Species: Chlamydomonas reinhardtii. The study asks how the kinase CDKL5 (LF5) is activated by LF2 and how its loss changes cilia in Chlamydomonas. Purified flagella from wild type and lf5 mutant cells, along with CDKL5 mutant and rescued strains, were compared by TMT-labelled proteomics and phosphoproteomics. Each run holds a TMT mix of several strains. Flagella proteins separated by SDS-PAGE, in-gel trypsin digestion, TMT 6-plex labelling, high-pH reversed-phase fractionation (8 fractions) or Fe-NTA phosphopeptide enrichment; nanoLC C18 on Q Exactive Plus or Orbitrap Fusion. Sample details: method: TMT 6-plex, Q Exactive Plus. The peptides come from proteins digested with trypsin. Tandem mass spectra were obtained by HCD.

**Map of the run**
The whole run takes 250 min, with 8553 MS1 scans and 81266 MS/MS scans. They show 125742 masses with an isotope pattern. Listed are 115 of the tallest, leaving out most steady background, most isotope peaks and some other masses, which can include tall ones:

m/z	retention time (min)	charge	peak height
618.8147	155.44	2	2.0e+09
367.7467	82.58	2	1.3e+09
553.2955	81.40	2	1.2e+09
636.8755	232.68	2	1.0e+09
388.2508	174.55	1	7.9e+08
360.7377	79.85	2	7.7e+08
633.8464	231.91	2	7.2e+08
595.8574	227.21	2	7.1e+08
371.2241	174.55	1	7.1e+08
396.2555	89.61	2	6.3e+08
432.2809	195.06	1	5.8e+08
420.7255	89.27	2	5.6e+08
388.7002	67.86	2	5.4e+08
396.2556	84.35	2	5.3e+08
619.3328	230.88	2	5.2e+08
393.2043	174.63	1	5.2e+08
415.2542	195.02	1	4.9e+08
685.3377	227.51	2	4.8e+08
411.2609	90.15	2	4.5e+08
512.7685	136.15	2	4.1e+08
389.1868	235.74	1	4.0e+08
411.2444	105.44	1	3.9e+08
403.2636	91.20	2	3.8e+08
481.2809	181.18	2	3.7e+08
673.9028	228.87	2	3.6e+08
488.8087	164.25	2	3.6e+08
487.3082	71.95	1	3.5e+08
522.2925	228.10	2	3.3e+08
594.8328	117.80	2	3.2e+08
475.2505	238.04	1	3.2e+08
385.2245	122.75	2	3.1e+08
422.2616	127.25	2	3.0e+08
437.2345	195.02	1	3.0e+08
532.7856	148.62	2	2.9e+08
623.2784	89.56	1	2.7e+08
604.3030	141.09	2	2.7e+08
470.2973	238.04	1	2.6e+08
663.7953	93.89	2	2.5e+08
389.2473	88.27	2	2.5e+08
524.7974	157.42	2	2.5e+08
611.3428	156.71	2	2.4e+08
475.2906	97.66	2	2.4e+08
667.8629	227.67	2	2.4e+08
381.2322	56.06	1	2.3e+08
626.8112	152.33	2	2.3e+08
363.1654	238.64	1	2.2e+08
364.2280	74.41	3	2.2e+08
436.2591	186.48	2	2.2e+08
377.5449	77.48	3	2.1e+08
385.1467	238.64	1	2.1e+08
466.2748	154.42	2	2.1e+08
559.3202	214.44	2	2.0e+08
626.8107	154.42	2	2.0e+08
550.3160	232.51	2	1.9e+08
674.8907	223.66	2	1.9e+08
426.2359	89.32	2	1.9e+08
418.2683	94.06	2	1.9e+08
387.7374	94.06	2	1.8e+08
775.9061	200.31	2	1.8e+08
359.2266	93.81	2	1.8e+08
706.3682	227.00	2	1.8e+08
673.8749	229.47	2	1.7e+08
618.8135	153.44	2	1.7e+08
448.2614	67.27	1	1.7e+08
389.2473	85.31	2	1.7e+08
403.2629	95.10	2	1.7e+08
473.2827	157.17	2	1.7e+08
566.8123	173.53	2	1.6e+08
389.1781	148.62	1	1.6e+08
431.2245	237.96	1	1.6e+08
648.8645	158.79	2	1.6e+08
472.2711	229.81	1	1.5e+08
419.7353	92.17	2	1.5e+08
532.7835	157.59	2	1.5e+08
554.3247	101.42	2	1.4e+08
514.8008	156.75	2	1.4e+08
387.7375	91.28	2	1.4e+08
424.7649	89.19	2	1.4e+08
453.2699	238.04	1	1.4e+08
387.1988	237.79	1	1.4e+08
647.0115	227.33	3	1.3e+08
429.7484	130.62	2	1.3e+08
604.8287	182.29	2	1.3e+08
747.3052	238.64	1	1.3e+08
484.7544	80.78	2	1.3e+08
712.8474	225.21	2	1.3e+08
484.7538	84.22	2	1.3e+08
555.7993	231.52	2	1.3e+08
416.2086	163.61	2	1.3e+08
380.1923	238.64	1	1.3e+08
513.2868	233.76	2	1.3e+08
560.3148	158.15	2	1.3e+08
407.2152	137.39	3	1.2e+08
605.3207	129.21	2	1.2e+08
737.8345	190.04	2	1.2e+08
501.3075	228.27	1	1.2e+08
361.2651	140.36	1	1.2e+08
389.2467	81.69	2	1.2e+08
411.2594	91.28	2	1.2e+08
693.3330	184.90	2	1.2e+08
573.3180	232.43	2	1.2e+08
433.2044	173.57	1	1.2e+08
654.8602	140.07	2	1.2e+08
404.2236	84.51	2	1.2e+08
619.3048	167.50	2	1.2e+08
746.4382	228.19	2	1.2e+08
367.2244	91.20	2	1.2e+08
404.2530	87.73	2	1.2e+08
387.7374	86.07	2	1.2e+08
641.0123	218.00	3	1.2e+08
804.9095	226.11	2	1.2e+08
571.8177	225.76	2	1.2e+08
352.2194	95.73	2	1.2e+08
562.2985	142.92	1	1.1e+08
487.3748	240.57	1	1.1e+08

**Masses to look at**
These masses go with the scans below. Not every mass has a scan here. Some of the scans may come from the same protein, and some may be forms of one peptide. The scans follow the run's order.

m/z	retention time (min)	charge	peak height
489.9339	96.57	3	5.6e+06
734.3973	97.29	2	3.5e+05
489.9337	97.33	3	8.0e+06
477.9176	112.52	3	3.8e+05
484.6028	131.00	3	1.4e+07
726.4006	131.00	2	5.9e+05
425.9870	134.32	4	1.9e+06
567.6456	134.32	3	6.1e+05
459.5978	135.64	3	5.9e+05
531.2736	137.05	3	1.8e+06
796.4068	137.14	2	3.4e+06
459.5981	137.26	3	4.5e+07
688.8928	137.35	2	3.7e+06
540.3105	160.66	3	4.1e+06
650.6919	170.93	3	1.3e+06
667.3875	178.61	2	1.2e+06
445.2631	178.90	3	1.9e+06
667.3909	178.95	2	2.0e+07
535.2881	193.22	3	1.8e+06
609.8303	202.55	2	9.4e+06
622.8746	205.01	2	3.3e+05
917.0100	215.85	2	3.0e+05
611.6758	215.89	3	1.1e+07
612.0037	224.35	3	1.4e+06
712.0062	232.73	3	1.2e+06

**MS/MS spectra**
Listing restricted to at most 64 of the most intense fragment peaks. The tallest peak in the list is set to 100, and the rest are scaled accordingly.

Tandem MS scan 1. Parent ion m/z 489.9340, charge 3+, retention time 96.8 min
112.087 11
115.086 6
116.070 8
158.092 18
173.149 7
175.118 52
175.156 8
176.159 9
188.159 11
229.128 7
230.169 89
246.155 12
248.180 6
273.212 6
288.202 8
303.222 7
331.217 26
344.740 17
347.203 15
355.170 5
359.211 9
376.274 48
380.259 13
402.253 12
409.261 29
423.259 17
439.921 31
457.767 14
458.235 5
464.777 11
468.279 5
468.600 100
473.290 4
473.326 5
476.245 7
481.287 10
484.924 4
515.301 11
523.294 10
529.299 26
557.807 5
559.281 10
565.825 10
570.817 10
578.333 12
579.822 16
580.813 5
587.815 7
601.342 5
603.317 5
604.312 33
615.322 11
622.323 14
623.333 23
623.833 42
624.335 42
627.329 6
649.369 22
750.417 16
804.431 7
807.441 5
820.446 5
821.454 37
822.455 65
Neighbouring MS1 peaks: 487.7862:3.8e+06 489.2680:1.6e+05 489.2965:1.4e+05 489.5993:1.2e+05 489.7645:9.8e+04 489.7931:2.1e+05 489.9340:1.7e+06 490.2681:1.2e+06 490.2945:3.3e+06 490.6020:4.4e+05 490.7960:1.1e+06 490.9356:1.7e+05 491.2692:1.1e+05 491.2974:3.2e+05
Hits:
#1 [+229.1629]-EK[+229.1629]EM[+15.9949]ETAR (prob. 0.99)
From: Cilia- and flagella-associated protein 45 (CFAP45, A8I9E8)
Marked peaks:
112.087	immonium R-NH3
158.092	y1-NH3
175.118	y1
229.128	y2-NH3
230.169	tag ion
246.155	y2
331.217	a1
347.203	y3
359.211	b1
423.259	b3 2+
458.235	y4-H2O
468.600	prec-CH4SO 3+
476.245	y4
559.281	y5-CH4SO

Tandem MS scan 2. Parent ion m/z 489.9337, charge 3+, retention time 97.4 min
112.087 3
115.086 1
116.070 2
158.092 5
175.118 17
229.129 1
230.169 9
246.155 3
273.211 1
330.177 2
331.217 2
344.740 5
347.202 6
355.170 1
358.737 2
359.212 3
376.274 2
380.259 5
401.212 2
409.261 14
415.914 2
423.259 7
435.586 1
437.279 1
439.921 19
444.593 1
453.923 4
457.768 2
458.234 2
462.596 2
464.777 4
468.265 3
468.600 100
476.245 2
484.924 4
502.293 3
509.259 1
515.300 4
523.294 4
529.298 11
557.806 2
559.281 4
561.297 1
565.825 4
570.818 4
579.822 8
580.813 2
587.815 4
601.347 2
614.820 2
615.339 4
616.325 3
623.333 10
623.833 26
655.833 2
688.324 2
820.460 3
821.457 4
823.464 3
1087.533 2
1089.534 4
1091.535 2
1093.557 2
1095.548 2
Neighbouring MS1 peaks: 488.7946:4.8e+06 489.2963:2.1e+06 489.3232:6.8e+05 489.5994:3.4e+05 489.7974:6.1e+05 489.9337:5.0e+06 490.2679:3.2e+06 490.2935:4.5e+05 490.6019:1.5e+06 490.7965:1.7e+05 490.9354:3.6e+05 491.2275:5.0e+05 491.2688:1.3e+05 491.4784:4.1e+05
The same precursor as scan 1. Recurring here: scan 1's b1, b3 2+, y1, y2, y3 and y4.
Hits:
#1 [+229.1629]-EK[+229.1629]EM[+15.9949]ETAR (prob. 0.90)
From: Cilia- and flagella-associated protein 45 (CFAP45, A8I9E8)
Marked peaks:
112.087	immonium R-NH3
158.092	y1-NH3
175.118	y1
229.129	y2-NH3
230.169	tag ion
246.155	y2
330.177	y3-NH3
331.217	a1
347.202	y3
358.737	b2 2+
359.212	b1
423.259	b3 2+
458.234	y4-H2O
468.600	prec-CH4SO 3+
476.245	y4
559.281	y5-CH4SO
561.297	b5 2+
688.324	y6-CH4SO

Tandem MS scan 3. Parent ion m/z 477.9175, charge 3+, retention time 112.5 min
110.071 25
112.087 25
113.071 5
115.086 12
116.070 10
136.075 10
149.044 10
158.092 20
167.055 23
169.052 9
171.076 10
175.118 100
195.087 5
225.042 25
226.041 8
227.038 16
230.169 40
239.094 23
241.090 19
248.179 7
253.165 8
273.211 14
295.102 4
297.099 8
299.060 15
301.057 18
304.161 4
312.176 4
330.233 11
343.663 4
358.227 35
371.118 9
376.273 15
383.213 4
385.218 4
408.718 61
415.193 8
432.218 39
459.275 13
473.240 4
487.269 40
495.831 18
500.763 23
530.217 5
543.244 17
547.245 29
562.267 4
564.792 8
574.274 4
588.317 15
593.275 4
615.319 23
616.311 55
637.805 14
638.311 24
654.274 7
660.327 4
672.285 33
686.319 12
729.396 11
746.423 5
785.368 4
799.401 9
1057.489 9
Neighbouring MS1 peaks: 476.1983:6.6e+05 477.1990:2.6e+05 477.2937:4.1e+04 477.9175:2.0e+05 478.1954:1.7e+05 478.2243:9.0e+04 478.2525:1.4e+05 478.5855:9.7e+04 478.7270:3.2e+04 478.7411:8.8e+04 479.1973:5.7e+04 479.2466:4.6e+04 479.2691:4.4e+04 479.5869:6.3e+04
Hits:
#1 [+229.1629]-QEELRDQER (prob. 0.99)
From: Cilia- and flagella-associated protein 45 (CFAP45, A8I9E8)
Marked peaks:
112.087	immonium R-NH3
158.092	y1-NH3
175.118	y1
230.169	tag ion
304.161	y2
330.233	a1
343.663	y5-NH3 2+
358.227	b1
385.218	int(LRD)
408.718	y6 2+
415.193	y3-NH3
432.218	y3
459.275	a2
473.240	y7 2+
487.269	b2
500.763	b6 2+
530.217	y4-NH3
547.245	y4
564.792	b7 2+
588.317	a3
616.311	b3
686.319	y5-NH3
729.396	b4
799.401	y6-NH3
1057.489	y8-NH3

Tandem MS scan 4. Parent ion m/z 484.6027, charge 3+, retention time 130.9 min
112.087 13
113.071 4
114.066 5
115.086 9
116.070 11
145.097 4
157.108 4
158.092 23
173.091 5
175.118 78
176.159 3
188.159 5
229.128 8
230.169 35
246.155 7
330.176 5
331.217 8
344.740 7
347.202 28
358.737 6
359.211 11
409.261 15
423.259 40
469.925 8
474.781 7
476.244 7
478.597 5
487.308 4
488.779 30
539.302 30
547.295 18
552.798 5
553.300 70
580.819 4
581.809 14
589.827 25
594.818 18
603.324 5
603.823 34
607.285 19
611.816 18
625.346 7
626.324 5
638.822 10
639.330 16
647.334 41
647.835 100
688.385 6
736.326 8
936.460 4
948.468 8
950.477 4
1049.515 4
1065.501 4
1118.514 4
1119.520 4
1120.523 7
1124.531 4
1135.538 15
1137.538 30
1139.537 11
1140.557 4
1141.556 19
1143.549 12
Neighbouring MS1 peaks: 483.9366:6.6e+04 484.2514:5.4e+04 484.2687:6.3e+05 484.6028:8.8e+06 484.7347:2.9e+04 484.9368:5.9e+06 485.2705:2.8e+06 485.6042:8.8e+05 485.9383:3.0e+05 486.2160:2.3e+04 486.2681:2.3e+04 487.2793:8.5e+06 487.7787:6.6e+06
Relative to scan 2, this peptide measures about 15.99 Da lighter. Recurring here: scan 2's b1, b2 2+, b3 2+, y1, y2, y3 and y4. Shifted by that mass, divided by the ion's charge: that scan's b5 2+ to 553.300.
Hits:
#1 [+229.1629]-EK[+229.1629]EMETAR (prob. 0.99)
From: Cilia- and flagella-associated protein 45 (CFAP45, A8I9E8)
Marked peaks:
112.087	immonium R-NH3
145.097	int(TA-CO)
157.108	y1-H2O
158.092	y1-NH3
173.091	int(TA)
175.118	y1
229.128	y2-NH3
230.169	tag ion
246.155	y2
330.176	y3-NH3
331.217	a1
347.202	y3
358.737	b2 2+
359.211	b1
423.259	b3 2+
476.244	y4
478.597	prec-H2O 3+
487.308	int(K[+229.1629]E)
488.779	b4 2+
547.295	y7 2+
553.300	b5 2+
594.818	b6-H2O 2+
603.823	b6 2+
607.285	y5
736.326	y6

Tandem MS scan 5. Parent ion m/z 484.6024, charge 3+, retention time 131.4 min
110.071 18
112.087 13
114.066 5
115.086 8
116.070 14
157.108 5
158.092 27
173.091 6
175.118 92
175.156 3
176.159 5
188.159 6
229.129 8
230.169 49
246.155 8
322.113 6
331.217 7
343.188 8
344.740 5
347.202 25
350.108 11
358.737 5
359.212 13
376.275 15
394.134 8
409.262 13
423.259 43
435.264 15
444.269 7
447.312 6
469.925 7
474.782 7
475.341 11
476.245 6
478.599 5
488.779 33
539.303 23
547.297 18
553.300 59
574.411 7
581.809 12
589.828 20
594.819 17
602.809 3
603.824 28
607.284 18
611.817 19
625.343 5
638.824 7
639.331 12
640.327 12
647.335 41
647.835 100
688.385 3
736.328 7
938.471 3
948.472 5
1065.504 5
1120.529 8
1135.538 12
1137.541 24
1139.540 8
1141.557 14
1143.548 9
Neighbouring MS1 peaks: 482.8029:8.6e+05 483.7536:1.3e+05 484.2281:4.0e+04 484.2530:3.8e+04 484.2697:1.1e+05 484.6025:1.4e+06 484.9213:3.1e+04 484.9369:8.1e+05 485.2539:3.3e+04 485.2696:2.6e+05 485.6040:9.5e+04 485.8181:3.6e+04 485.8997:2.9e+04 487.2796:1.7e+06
The same precursor as scan 4. Recurring here: scan 4's b6 2+, y1, y2, y3, y4, y5, y6 and y7 2+.
Hits:
#1 [+229.1629]-EK[+229.1629]EMETAR (prob. 0.99)
From: Cilia- and flagella-associated protein 45 (CFAP45, A8I9E8)
Marked peaks:
112.087	immonium R-NH3
157.108	y1-H2O
158.092	y1-NH3
173.091	int(TA)
175.118	y1
229.129	y2-NH3
230.169	tag ion
246.155	y2
331.217	a1
347.202	y3
358.737	b2 2+
359.212	b1
423.259	b3 2+
476.245	y4
478.599	prec-H2O 3+
488.779	b4 2+
547.297	y7 2+
553.300	b5 2+
594.819	b6-H2O 2+
603.824	b6 2+
607.284	y5
736.328	y6

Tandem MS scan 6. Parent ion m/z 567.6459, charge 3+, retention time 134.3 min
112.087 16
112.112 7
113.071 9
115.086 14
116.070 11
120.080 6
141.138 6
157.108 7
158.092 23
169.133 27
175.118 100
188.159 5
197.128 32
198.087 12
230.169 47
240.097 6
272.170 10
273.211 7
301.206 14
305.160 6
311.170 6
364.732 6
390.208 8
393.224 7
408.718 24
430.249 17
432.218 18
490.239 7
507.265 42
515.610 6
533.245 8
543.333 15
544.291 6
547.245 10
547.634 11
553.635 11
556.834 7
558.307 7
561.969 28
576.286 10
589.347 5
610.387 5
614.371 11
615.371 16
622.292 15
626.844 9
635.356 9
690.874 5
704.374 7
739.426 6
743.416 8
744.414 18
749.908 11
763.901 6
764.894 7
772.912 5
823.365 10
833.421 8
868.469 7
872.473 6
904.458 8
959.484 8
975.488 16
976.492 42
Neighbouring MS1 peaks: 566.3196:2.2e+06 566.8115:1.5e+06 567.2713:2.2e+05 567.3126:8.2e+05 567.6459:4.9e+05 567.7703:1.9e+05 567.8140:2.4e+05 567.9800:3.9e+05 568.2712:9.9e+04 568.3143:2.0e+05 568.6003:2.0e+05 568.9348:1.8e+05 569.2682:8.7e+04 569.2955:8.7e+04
Compared with scan 3, the neutral mass is about 269.19 Da heavier. Recurring here: scan 3's y1, y3, y4 and y6 2+. Moved by the same mass, divided by the ion's charge: that scan's b6 2+ to 635.356 (b8 2+ here).
Hits:
#1 [+229.1629]-IRQEELRDQER (prob. 0.90)
From: Cilia- and flagella-associated protein 45 (CFAP45, A8I9E8)
Marked peaks:
112.087	immonium R-NH3
157.108	y1-H2O
158.092	y1-NH3
175.118	y1
230.169	tag ion
408.718	y6 2+
432.218	y3
547.245	y4
561.969	prec-NH3 3+
610.387	b3-NH3
626.844	b8-NH3 2+
635.356	b8 2+
690.874	b9-NH3 2+
739.426	b4-NH3
763.901	b10 2+
868.469	b5-NH3

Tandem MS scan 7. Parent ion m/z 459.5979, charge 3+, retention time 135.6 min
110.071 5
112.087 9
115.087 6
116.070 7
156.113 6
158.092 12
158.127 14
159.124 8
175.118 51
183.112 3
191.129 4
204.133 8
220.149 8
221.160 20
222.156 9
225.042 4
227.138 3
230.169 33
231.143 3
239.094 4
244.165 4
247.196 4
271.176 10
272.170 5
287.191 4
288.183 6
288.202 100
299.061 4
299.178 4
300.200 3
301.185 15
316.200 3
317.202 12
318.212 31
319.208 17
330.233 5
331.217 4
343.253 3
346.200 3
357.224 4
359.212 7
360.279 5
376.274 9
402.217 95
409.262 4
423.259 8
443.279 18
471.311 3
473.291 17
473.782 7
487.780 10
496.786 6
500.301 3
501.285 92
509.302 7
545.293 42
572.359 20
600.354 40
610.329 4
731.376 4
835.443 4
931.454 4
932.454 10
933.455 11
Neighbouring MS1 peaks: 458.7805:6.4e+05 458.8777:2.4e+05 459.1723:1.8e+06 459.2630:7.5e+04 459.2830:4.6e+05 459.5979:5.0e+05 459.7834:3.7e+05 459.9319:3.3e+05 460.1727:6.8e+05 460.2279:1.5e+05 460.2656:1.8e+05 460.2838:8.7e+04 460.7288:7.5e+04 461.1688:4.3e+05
Hits:
#1 [+229.1629]-EK[+229.1629]EEDLR (prob. 0.90)
From: Cilia- and flagella-associated protein 45 (CFAP45, A8I9E8)
Marked peaks:
112.087	immonium R-NH3
158.092	y1-NH3
175.118	y1
230.169	tag ion
271.176	y2-NH3
288.202	y2
331.217	a1
359.212	b1
423.259	b3 2+
487.780	b4 2+
545.293	b5 2+
731.376	int(K[+229.1629]EED)

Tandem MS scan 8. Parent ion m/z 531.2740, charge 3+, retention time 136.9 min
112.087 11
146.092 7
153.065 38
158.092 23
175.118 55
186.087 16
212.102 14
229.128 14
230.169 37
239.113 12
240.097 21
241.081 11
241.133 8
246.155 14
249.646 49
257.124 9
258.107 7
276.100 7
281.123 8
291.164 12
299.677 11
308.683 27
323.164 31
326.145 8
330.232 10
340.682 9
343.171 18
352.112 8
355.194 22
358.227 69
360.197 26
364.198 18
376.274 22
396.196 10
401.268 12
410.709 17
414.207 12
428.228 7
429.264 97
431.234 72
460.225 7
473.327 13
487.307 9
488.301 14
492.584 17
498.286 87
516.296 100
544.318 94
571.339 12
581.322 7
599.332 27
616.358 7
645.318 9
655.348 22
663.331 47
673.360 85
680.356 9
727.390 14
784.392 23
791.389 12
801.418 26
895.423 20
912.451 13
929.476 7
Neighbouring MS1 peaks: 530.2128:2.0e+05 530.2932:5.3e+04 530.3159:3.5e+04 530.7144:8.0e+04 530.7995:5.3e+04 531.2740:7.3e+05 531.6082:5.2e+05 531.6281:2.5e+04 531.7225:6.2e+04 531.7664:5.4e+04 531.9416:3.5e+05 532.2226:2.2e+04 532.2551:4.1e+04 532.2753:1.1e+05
Hits:
#1 [+229.1629]-QASM[+15.9949]QQELANAR (prob. 0.99)
From: Cilia- and flagella-associated protein 45 (CFAP45, A8I9E8)
Marked peaks:
112.087	immonium R-NH3
158.092	y1-NH3
175.118	y1
186.087	int(AN)
229.128	y2-NH3
230.169	tag ion
240.097	int(QE-H2O)
246.155	y2
257.124	int(QQ)
258.107	int(QE)
276.100	int(M[+15.9949]Q)
330.232	a1
343.171	y3-NH3
358.227	b1
360.197	y3
401.268	a2
414.207	y4-NH3
429.264	b2
431.234	y4
488.301	a3
498.286	b3-H2O
516.296	b3
544.318	y5
599.332	b4-CH4SO
645.318	b4-H2O
655.348	y6-H2O
663.331	b4
673.360	y6
727.390	b5-CH4SO
784.392	y7-NH3
791.389	b5
801.418	y7
912.451	y8-NH3
929.476	y8

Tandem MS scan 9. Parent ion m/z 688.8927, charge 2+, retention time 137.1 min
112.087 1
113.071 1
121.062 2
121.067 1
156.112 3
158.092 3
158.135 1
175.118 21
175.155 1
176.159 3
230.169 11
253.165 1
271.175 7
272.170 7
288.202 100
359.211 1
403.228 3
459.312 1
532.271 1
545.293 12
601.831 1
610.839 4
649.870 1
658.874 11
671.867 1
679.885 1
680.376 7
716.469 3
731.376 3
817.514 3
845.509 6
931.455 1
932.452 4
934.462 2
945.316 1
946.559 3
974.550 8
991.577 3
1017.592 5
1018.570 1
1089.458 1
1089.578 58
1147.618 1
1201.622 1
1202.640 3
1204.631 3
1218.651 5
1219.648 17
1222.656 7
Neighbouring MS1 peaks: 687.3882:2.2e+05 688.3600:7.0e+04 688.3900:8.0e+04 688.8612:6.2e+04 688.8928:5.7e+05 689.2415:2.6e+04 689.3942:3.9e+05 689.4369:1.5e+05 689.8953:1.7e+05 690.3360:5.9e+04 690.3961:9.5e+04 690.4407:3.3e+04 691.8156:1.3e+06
Same neutral mass as scan 7, in a different charge state. Recurring here: that scan's b1, b5 2+, y1 and y2.
Hits:
#1 [+229.1629]-EK[+229.1629]EEDLR (prob. 0.99)
From: Cilia- and flagella-associated protein 45 (CFAP45, A8I9E8)
Marked peaks:
112.087	immonium R-NH3
158.092	y1-NH3
175.118	y1
230.169	tag ion
271.175	y2-NH3
288.202	y2
359.211	b1
403.228	y3
532.271	y4
545.293	b5 2+
601.831	b6 2+
679.885	prec-H2O 2+
680.376	prec-NH3 2+
716.469	b2
731.376	int(K[+229.1629]EED)
817.514	a3
845.509	b3
946.559	a4
974.550	b4
1018.570	y6
1089.578	b5

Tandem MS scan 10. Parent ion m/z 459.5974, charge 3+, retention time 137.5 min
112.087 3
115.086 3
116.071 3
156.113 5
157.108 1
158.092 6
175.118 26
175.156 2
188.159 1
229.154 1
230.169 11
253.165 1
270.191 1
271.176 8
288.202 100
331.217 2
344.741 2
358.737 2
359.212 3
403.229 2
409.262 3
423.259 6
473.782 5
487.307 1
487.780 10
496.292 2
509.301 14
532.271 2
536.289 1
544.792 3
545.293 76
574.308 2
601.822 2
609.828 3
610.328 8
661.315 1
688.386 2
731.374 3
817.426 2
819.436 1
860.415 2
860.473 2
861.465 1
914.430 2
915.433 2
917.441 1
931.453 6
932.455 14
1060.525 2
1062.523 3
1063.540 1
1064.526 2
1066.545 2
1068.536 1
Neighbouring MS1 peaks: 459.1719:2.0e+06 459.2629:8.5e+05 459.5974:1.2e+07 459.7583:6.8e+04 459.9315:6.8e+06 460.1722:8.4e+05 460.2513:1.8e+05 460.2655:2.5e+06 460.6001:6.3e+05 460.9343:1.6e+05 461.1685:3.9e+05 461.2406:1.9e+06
Same neutral mass as scan 9, in a different charge state and at about the same time. The peaks in common include that scan's b1, b5 2+, y1, y2, y3 and y4.
Hits:
#1 [+229.1629]-EK[+229.1629]EEDLR (prob. 0.99)
From: Cilia- and flagella-associated protein 45 (CFAP45, A8I9E8)
Marked peaks:
112.087	immonium R-NH3
157.108	y1-H2O
158.092	y1-NH3
175.118	y1
230.169	tag ion
270.191	y2-H2O
271.176	y2-NH3
288.202	y2
331.217	a1
358.737	b2 2+
359.212	b1
403.229	y3
423.259	b3 2+
487.307	int(K[+229.1629]E)
487.780	b4 2+
532.271	y4
536.289	b5-H2O 2+
545.293	b5 2+
661.315	y5
731.374	int(K[+229.1629]EED)

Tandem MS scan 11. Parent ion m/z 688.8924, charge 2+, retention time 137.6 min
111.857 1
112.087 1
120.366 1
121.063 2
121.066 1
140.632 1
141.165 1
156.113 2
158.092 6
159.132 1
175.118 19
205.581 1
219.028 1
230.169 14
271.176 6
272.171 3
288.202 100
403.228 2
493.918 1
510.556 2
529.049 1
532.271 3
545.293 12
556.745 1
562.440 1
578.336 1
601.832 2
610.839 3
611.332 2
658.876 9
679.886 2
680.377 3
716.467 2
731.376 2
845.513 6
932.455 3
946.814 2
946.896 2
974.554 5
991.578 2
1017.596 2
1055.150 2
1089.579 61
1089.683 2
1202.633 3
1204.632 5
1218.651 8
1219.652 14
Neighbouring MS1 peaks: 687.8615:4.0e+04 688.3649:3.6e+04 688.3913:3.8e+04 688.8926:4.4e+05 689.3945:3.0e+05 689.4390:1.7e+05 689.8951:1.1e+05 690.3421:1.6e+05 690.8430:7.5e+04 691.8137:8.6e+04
The same neutral mass as scan 10, in a different charge state and at about the same time. The peaks in common include scan 10's b5 2+, y1, y2, y3 and y4.
Hits:
#1 [+229.1629]-EK[+229.1629]EEDLR (prob. 0.90)
From: Cilia- and flagella-associated protein 45 (CFAP45, A8I9E8)
Marked peaks:
112.087	immonium R-NH3
158.092	y1-NH3
175.118	y1
230.169	tag ion
271.176	y2-NH3
288.202	y2
403.228	y3
532.271	y4
545.293	b5 2+
601.832	b6 2+
679.886	prec-H2O 2+
680.377	prec-NH3 2+
716.467	b2
731.376	int(K[+229.1629]EED)
845.513	b3
974.554	b4
1089.579	b5

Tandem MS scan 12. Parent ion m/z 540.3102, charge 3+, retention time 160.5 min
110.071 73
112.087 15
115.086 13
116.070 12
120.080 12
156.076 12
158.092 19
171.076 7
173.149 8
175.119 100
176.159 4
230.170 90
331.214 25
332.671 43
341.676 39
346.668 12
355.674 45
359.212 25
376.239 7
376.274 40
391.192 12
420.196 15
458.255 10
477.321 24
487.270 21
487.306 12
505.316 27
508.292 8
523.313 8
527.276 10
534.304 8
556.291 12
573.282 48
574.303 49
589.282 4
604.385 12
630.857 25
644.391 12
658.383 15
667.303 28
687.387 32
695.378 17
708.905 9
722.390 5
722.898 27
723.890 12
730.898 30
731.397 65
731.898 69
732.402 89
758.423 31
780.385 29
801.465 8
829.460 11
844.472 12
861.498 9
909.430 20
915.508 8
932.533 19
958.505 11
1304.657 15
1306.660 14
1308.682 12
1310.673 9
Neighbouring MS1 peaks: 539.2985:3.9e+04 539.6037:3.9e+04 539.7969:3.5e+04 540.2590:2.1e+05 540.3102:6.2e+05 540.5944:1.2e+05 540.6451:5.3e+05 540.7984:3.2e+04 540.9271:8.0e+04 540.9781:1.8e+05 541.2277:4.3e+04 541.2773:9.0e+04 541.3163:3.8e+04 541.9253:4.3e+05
Hits:
#1 [+229.1629]-EQSLAAEK[+229.1629]ER (prob. 0.99)
From: Cilia- and flagella-associated protein 45 (CFAP45, A8I9E8)
Marked peaks:
112.087	immonium R-NH3
158.092	y1-NH3
175.119	y1
230.170	tag ion
331.214	y3 2+
359.212	b1
458.255	y6-NH3 2+
487.270	b2
523.313	y7 2+
534.304	prec-H2O 3+
556.291	b3-H2O
574.303	b3
630.857	y9 2+
644.391	y3-NH3
658.383	b8 2+
687.387	b4
722.898	b9 2+
758.423	b5
801.465	a6
829.460	b6
844.472	y5-NH3
861.498	y5
915.508	y6-NH3
932.533	y6
958.505	b7

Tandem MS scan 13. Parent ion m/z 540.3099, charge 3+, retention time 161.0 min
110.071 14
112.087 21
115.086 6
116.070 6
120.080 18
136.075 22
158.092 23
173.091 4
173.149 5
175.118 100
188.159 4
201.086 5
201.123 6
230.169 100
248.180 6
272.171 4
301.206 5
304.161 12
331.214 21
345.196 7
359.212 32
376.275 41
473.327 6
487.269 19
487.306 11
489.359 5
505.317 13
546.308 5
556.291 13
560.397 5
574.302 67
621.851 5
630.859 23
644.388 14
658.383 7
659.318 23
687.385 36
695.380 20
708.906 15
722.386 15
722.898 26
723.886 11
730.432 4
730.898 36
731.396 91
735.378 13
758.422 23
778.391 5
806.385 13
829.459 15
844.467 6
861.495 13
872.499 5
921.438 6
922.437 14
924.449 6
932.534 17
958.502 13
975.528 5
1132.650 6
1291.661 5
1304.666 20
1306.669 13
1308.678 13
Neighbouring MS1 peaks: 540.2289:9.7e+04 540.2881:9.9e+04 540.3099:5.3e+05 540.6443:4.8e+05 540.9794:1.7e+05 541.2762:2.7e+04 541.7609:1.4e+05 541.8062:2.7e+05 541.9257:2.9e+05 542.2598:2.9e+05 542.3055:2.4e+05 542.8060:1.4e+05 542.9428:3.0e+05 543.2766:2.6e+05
The same precursor as scan 12. Shared peaks include that scan's b7, b8 2+, b9 2+, y1, y3 2+, y5, y6 and y9 2+.
Hits:
#1 [+229.1629]-EQSLAAEK[+229.1629]ER (prob. 0.99)
From: Cilia- and flagella-associated protein 45 (CFAP45, A8I9E8)
Marked peaks:
112.087	immonium R-NH3
158.092	y1-NH3
173.091	int(AE-CO)
175.118	y1
201.086	int(AE)
201.123	int(SL)
230.169	tag ion
304.161	y2
331.214	y3 2+
359.212	b1
487.269	b2
487.306	int(EK[+229.1629])
546.308	a3
556.291	b3-H2O
574.302	b3
621.851	y9-H2O 2+
630.859	y9 2+
644.388	y3-NH3
658.383	b8 2+
687.385	b4
722.898	b9 2+
730.432	a5
758.422	b5
829.459	b6
844.467	y5-NH3
861.495	y5
932.534	y6
958.502	b7
1132.650	y8

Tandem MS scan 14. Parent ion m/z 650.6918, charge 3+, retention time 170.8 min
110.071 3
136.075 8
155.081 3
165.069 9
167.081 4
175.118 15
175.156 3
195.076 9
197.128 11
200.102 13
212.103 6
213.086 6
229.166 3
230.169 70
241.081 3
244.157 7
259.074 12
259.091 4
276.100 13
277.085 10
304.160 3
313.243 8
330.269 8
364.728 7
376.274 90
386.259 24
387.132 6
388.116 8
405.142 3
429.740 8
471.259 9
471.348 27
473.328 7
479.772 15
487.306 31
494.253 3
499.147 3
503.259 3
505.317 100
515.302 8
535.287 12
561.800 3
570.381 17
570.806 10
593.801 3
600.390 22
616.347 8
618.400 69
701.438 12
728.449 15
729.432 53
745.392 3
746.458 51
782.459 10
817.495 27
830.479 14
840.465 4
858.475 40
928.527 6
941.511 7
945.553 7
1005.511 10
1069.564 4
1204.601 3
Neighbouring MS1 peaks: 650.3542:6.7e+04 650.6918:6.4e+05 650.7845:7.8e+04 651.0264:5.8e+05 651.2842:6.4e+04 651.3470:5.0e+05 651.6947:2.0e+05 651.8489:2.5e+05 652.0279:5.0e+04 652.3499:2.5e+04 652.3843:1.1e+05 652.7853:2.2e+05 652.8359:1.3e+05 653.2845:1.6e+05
Hits:
#1 LK[+229.1629]EEEM[+15.9949]QAQIEK[+229.1629] (prob. 0.99)
From: Cilia- and flagella-associated protein 45 (CFAP45, A8I9E8)
Marked peaks:
200.102	int(QA)
230.169	tag ion
241.081	int(EE-H2O)
244.157	y2-H2O 2+
259.074	int(EM[+15.9949]-H2O)
259.091	int(EE)
276.100	int(M[+15.9949]Q)
277.085	int(EM[+15.9949])
364.728	y4-H2O 2+
376.274	y1
387.132	int(EM[+15.9949]Q-H2O)
405.142	int(EM[+15.9949]Q)
429.740	b5 2+
471.348	b2
487.306	y2-H2O
494.253	b6-H2O 2+
503.259	b6 2+
505.317	y2
593.801	b8-H2O 2+
600.390	b3
616.347	int(K[+229.1629]EE)
618.400	y3
701.438	a4
728.449	y4-H2O
729.432	b4
745.392	int(K[+229.1629]EEE)
746.458	y4
817.495	y5
830.479	a5
840.465	b5-H2O
858.475	b5
928.527	y6-NH3
941.511	b6-CH4SO
945.553	y6
1005.511	b6
1069.564	b7-CH4SO
1204.601	b8

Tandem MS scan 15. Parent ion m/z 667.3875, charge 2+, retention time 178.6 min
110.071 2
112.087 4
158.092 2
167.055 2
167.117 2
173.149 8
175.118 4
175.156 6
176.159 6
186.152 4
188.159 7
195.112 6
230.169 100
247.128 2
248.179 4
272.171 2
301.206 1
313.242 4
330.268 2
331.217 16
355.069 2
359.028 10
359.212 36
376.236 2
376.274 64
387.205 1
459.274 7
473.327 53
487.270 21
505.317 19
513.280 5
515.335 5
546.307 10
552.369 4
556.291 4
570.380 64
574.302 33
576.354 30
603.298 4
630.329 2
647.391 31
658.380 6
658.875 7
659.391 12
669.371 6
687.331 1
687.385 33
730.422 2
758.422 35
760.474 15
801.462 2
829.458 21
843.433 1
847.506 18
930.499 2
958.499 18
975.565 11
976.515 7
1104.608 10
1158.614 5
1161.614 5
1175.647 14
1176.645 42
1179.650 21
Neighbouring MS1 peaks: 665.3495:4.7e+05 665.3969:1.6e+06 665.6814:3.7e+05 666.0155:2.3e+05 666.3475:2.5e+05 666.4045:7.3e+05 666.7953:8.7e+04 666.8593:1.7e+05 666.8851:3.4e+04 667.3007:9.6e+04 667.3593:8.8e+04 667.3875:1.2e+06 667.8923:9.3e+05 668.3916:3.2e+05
Relative to scan 13, this peptide measures about 285.15 Da lighter. The peaks in common include that scan's b1, b2, b3, b4, b5, b6 and b7. Moved by the same mass: scan 13's y5 to 576.354 (y3 here), y6 to 647.391 (y4 here), y8 to 847.506 (y6 here).
Hits:
#1 [+229.1629]-EQSLAAEK[+229.1629] (prob. 0.99)
From: Cilia- and flagella-associated protein 45 (CFAP45, A8I9E8)
Marked peaks:
230.169	tag ion
331.217	a1
359.212	b1
376.274	y1
459.274	a2
487.270	b2
505.317	y2
546.307	a3
556.291	b3-H2O
574.302	b3
576.354	y3
647.391	y4
658.380	prec-H2O 2+
658.875	prec-NH3 2+
659.391	a4
669.371	b4-H2O
687.385	b4
730.422	a5
758.422	b5
760.474	y5
801.462	a6
829.458	b6
847.506	y6
958.499	b7
975.565	y7

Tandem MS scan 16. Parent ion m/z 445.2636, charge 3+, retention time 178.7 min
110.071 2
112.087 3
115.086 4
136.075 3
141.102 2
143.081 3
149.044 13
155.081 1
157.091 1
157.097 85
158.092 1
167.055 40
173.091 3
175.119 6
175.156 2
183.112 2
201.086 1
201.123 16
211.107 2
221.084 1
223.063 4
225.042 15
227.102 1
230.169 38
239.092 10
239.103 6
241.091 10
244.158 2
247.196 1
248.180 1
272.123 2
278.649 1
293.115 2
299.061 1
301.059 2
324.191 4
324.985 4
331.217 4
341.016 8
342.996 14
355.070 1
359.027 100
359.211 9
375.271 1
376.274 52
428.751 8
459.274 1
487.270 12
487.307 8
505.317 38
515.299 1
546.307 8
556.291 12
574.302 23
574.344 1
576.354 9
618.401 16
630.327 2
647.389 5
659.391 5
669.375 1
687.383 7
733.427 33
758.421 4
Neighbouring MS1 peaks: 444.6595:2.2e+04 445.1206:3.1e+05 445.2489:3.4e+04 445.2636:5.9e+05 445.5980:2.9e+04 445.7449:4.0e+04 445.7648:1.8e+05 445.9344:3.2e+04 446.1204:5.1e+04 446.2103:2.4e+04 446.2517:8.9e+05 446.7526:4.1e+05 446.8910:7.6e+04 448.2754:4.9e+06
Same neutral mass as scan 15, at another charge and at about the same time. Recurring here: scan 15's b2, b3, b4, b5, y1, y2, y3 and y4.
Hits:
#1 [+229.1629]-EQSLAAEK[+229.1629] (prob. 0.99)
From: Cilia- and flagella-associated protein 45 (CFAP45, A8I9E8)
Marked peaks:
230.169	tag ion
244.158	y2-H2O 2+
272.123	int(AAE)
331.217	a1
359.211	b1
376.274	y1
459.274	a2
487.270	b2
487.307	y2-H2O
505.317	y2
546.307	a3
556.291	b3-H2O
574.302	b3
576.354	y3
647.389	y4
659.391	a4
669.375	b4-H2O
687.383	b4
758.421	b5

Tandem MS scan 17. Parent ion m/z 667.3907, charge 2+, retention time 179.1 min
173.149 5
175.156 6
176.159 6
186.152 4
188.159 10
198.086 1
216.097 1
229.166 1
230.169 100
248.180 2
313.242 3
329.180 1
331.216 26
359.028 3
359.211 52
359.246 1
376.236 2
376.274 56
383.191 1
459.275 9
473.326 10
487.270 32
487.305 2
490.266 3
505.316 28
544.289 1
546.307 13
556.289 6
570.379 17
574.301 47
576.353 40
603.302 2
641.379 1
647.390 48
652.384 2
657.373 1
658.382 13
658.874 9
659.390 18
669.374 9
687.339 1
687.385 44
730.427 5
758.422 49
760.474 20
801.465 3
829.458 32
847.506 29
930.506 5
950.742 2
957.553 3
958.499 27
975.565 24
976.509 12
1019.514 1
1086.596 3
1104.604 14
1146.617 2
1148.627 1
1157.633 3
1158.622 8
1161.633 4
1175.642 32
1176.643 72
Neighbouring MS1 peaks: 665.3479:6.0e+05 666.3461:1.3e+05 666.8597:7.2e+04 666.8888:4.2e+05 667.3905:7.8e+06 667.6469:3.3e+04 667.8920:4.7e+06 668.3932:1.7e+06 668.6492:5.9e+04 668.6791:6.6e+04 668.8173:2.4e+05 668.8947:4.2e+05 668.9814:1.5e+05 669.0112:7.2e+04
The same neutral mass as scan 16, at another charge and at about the same time. Shared peaks include that scan's b2, b3, b4, b5, y1, y2, y3 and y4.
Hits:
#1 [+229.1629]-EQSLAAEK[+229.1629] (prob. 0.99)
From: Cilia- and flagella-associated protein 45 (CFAP45, A8I9E8)
Marked peaks:
198.086	int(QS-H2O)
216.097	int(QS)
230.169	tag ion
329.180	int(QSL)
331.216	a1
359.211	b1
359.246	y1-NH3
376.274	y1
459.275	a2
487.270	b2
487.305	y2-H2O
505.316	y2
546.307	a3
556.289	b3-H2O
574.301	b3
576.353	y3
647.390	y4
658.382	prec-H2O 2+
658.874	prec-NH3 2+
659.390	a4
669.374	b4-H2O
687.385	b4
730.427	a5
758.422	b5
760.474	y5
801.465	a6
829.458	b6
847.506	y6
930.506	a7
957.553	y7-H2O
958.499	b7
975.565	y7

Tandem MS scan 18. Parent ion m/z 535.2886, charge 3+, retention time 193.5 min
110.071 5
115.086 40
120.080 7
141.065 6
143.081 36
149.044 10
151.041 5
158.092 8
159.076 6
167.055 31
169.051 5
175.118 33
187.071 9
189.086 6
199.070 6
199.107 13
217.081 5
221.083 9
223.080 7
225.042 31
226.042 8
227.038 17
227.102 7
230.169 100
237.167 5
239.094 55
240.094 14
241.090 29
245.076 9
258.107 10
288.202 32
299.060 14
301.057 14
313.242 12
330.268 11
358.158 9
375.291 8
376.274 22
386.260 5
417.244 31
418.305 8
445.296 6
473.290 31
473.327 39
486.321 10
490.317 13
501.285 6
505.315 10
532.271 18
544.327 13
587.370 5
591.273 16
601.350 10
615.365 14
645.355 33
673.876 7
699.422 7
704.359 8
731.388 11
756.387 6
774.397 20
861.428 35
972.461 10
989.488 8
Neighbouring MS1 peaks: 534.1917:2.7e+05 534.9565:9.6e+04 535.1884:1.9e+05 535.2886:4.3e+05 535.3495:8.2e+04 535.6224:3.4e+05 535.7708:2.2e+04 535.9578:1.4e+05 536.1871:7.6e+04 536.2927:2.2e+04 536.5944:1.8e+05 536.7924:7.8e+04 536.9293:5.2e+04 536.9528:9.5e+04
Hits:
#1 AADK[+229.1629]QSELDELR (prob. 0.99)
From: Cilia- and flagella-associated protein 45 (CFAP45, A8I9E8)
Marked peaks:
115.086	a2
143.081	b2
158.092	y1-NH3
175.118	y1
230.169	tag ion
240.094	b3-H2O
258.107	b3
288.202	y2
358.158	int(ELD)
417.244	y3
532.271	y4
544.327	int(ADK[+229.1629])
587.370	a4
601.350	int(DK[+229.1629]Q)
615.365	b4
645.355	y5
673.876	y9 2+
731.388	y10 2+
756.387	y6-H2O
774.397	y6
861.428	y7
972.461	y8-NH3
989.488	y8

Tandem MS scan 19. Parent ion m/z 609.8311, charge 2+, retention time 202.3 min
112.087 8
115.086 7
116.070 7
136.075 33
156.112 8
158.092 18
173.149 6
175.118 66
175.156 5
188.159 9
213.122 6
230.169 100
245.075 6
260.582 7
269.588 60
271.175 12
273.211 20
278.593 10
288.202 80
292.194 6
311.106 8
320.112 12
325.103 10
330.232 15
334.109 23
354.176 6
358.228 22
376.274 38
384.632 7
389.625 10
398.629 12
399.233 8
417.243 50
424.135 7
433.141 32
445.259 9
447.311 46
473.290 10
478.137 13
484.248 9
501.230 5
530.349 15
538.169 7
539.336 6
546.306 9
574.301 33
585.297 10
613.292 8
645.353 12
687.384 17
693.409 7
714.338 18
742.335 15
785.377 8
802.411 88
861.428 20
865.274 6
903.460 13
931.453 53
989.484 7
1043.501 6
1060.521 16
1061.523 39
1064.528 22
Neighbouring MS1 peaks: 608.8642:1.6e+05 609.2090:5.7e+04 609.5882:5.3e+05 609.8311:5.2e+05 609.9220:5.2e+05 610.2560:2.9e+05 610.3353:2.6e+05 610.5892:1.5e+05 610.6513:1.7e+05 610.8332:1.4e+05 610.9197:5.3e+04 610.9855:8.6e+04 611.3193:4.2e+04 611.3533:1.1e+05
Relative to scan 18, this peptide measures about 385.20 Da lighter. Shared peaks include scan 18's y1, y2, y3, y5 and y7.
Hits:
#1 [+229.1629]-QSELDELR (prob. 0.99)
From: Cilia- and flagella-associated protein 45 (CFAP45, A8I9E8)
Marked peaks:
112.087	immonium R-NH3
158.092	y1-NH3
175.118	y1
230.169	tag ion
245.075	int(DE)
271.175	y2-NH3
288.202	y2
330.232	a1
358.228	b1
399.233	y3-H2O
417.243	y3
445.259	b2
546.306	a3
574.301	b3
645.353	y5
687.384	b4
785.377	b5-NH3
802.411	b5
861.428	y7
903.460	a6
931.453	b6

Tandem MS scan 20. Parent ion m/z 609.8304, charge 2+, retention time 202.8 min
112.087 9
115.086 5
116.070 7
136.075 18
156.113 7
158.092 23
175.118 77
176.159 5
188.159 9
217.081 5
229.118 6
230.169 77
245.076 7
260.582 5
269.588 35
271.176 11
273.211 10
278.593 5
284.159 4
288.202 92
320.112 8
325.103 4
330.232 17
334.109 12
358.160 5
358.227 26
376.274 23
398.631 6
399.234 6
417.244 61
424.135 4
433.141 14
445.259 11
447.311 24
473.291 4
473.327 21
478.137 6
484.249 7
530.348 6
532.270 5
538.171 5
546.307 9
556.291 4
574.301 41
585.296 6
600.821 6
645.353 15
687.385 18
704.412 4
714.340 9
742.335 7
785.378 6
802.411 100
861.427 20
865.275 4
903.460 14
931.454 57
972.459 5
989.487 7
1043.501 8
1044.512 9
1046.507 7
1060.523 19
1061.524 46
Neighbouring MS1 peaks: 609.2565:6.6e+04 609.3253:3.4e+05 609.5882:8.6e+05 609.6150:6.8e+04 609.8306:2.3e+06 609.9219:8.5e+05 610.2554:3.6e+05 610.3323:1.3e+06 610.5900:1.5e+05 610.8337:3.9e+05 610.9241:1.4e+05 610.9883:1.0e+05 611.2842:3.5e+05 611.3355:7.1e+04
The same precursor as scan 19. The peaks in common include scan 19's b4, b5, b6, y1, y2, y3, y5 and y7.
Hits:
#1 [+229.1629]-QSELDELR (prob. 0.99)
From: Cilia- and flagella-associated protein 45 (CFAP45, A8I9E8)
Marked peaks:
112.087	immonium R-NH3
158.092	y1-NH3
175.118	y1
217.081	int(SE)
229.118	int(LD)
230.169	tag ion
245.076	int(DE)
271.176	y2-NH3
288.202	y2
330.232	a1
358.160	int(ELD)
358.227	b1
399.234	y3-H2O
417.244	y3
445.259	b2
532.270	y4
546.307	a3
556.291	b3-H2O
574.301	b3
600.821	prec-H2O 2+
645.353	y5
687.385	b4
785.378	b5-NH3
802.411	b5
861.427	y7
903.460	a6
931.454	b6

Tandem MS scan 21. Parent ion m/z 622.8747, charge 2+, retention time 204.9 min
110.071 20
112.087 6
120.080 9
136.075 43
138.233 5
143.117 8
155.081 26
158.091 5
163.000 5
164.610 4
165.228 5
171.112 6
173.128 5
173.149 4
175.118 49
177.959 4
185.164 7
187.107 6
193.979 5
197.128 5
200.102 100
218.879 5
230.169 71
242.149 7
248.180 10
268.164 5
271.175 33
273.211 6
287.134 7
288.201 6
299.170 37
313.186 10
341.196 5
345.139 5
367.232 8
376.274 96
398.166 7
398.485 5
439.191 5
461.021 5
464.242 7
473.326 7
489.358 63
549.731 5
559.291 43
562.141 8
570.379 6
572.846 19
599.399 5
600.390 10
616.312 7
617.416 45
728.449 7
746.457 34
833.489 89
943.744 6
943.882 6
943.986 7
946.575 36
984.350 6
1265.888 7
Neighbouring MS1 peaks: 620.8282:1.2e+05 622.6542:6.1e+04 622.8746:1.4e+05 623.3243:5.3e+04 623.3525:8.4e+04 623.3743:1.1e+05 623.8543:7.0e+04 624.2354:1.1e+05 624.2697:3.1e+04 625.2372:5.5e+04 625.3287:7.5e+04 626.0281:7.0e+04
Hits:
#1 GAAVLSEQIK[+229.1629] (prob. 0.99)
From: Cilia- and flagella-associated protein 45 (CFAP45, A8I9E8)
Marked peaks:
143.117	int(AV-CO)
171.112	int(AV)
200.102	b3
230.169	tag ion
242.149	int(QI)
271.175	a4
299.170	b4
345.139	int(SEQ)
376.274	y1
489.358	y2
600.390	y3-NH3
617.416	y3
728.449	y4-H2O
746.457	y4
833.489	y5
946.575	y6

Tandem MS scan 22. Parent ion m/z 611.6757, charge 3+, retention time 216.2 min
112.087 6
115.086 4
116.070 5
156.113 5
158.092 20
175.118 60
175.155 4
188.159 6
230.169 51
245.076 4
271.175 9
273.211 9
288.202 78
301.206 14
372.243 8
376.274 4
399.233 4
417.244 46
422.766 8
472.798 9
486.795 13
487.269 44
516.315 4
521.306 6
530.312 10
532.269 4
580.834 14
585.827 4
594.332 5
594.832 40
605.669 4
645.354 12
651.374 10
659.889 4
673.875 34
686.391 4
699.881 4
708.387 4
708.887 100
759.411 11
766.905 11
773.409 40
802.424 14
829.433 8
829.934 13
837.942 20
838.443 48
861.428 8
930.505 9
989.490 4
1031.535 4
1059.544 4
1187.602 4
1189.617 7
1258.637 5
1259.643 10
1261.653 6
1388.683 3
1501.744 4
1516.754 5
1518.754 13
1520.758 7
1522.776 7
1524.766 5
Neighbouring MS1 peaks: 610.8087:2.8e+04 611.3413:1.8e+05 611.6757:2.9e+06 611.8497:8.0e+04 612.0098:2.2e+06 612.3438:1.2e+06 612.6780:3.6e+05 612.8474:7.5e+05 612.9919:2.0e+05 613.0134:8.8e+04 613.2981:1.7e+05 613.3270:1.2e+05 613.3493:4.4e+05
Compared with scan 18, this peptide measures about 229.16 Da heavier. Shared peaks include scan 18's y1, y2, y3, y4, y5, y7, y8 and y9 2+. Shifted by that mass: that scan's b2 to 372.243, b3 to 487.269.
Hits:
#1 [+229.1629]-AADK[+229.1629]QSELDELR (prob. 0.99)
From: Cilia- and flagella-associated protein 45 (CFAP45, A8I9E8)
Marked peaks:
112.087	immonium R-NH3
158.092	y1-NH3
175.118	y1
230.169	tag ion
245.076	int(DE)
271.175	y2-NH3
273.211	a1
288.202	y2
301.206	b1
372.243	b2
399.233	y3-H2O
417.244	y3
422.766	b4 2+
486.795	b5 2+
487.269	b3
521.306	b6-H2O 2+
530.312	b6 2+
532.269	y4
585.827	b7-H2O 2+
594.832	b7 2+
605.669	prec-H2O 3+
645.354	y5
651.374	b8 2+
673.875	y9 2+
699.881	b9-H2O 2+
708.887	b9 2+
766.905	y11 2+
773.409	b10 2+
861.428	y7
989.490	y8

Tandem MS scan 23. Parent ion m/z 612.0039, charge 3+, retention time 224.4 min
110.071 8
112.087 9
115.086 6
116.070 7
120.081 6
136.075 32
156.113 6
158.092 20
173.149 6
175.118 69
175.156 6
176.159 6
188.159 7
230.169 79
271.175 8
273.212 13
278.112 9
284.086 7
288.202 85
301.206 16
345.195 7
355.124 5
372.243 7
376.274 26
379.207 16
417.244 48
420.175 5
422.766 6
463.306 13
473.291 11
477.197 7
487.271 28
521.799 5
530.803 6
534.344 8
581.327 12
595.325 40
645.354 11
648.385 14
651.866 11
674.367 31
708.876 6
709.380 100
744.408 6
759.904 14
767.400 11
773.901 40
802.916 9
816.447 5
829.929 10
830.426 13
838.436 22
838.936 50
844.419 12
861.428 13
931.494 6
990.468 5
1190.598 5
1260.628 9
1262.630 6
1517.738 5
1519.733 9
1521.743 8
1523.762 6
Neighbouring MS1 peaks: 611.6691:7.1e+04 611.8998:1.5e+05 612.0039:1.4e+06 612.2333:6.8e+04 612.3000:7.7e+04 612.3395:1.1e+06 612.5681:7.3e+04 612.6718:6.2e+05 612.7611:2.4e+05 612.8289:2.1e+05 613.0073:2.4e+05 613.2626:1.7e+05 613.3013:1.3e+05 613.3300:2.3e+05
Compared with scan 22, the neutral mass is about 0.98 Da heavier. Recurring here: scan 22's b2, b3, b4 2+, y1, y2, y3, y5 and y7. Moved by the same mass, divided by the ion's charge: scan 22's b6 2+ to 530.803, b7 2+ to 595.325, b8 2+ to 651.866, b9 2+ to 709.380, b10 2+ to 773.901.
Hits:
#1 [+229.1629]-AADK[+229.1629]Q[+0.9840]SELDELR (prob. 0.99)
From: Cilia- and flagella-associated protein 45 (CFAP45, A8I9E8)
Marked peaks:
112.087	immonium R-NH3
158.092	y1-NH3
175.118	y1
230.169	tag ion
271.175	y2-NH3
273.212	a1
288.202	y2
301.206	b1
372.243	b2
417.244	y3
422.766	b4 2+
473.291	int(DK[+229.1629])
487.271	b3
521.799	b6-H2O 2+
530.803	b6 2+
595.325	b7 2+
645.354	y5
651.866	b8 2+
674.367	y9 2+
709.380	b9 2+
767.400	y11 2+
773.901	b10 2+
861.428	y7
990.468	y8

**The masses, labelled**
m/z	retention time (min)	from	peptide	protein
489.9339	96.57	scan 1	[+229.1629]-EK[+229.1629]EM[+15.9949]ETAR	CFAP45
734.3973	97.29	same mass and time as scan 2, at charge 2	[+229.1629]-EK[+229.1629]EM[+15.9949]ETAR	CFAP45
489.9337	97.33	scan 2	[+229.1629]-EK[+229.1629]EM[+15.9949]ETAR	CFAP45
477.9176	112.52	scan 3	[+229.1629]-QEELRDQER	CFAP45
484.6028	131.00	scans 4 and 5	[+229.1629]-EK[+229.1629]EMETAR	CFAP45
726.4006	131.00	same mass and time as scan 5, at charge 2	[+229.1629]-EK[+229.1629]EMETAR	CFAP45
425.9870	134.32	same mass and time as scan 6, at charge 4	[+229.1629]-IRQEELRDQER	CFAP45
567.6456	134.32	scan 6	[+229.1629]-IRQEELRDQER	CFAP45
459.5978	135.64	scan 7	[+229.1629]-EK[+229.1629]EEDLR	CFAP45
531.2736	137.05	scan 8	[+229.1629]-QASM[+15.9949]QQELANAR	CFAP45
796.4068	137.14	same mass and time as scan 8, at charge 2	[+229.1629]-QASM[+15.9949]QQELANAR	CFAP45
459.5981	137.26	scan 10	[+229.1629]-EK[+229.1629]EEDLR	CFAP45
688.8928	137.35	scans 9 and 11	[+229.1629]-EK[+229.1629]EEDLR	CFAP45
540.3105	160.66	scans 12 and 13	[+229.1629]-EQSLAAEK[+229.1629]ER	CFAP45
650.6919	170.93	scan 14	LK[+229.1629]EEEM[+15.9949]QAQIEK[+229.1629]	CFAP45
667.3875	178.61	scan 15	[+229.1629]-EQSLAAEK[+229.1629]	CFAP45
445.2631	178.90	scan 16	[+229.1629]-EQSLAAEK[+229.1629]	CFAP45
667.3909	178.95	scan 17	[+229.1629]-EQSLAAEK[+229.1629]	CFAP45
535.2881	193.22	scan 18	AADK[+229.1629]QSELDELR	CFAP45
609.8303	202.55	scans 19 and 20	[+229.1629]-QSELDELR	CFAP45
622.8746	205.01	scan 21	GAAVLSEQIK[+229.1629]	CFAP45
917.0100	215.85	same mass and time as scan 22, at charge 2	[+229.1629]-AADK[+229.1629]QSELDELR	CFAP45
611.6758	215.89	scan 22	[+229.1629]-AADK[+229.1629]QSELDELR	CFAP45
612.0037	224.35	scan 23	[+229.1629]-AADK[+229.1629]Q[+0.9840]SELDELR	CFAP45
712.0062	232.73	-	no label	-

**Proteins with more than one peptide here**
- Scans 1, 2, 3, 4, 5, 6, 7, 8, 9, 10, 11, 12, 13, 14, 15, 16, 17, 18, 19, 20, 21, 22 and 23: 11 peptides of Cilia- and flagella-associated protein 45 (CFAP45, A8I9E8). These scans cover residues 213-222, 229-239, 249-260, 289-295, 307-316, 320-327, 335-346 and 369-380 of its 501 residues.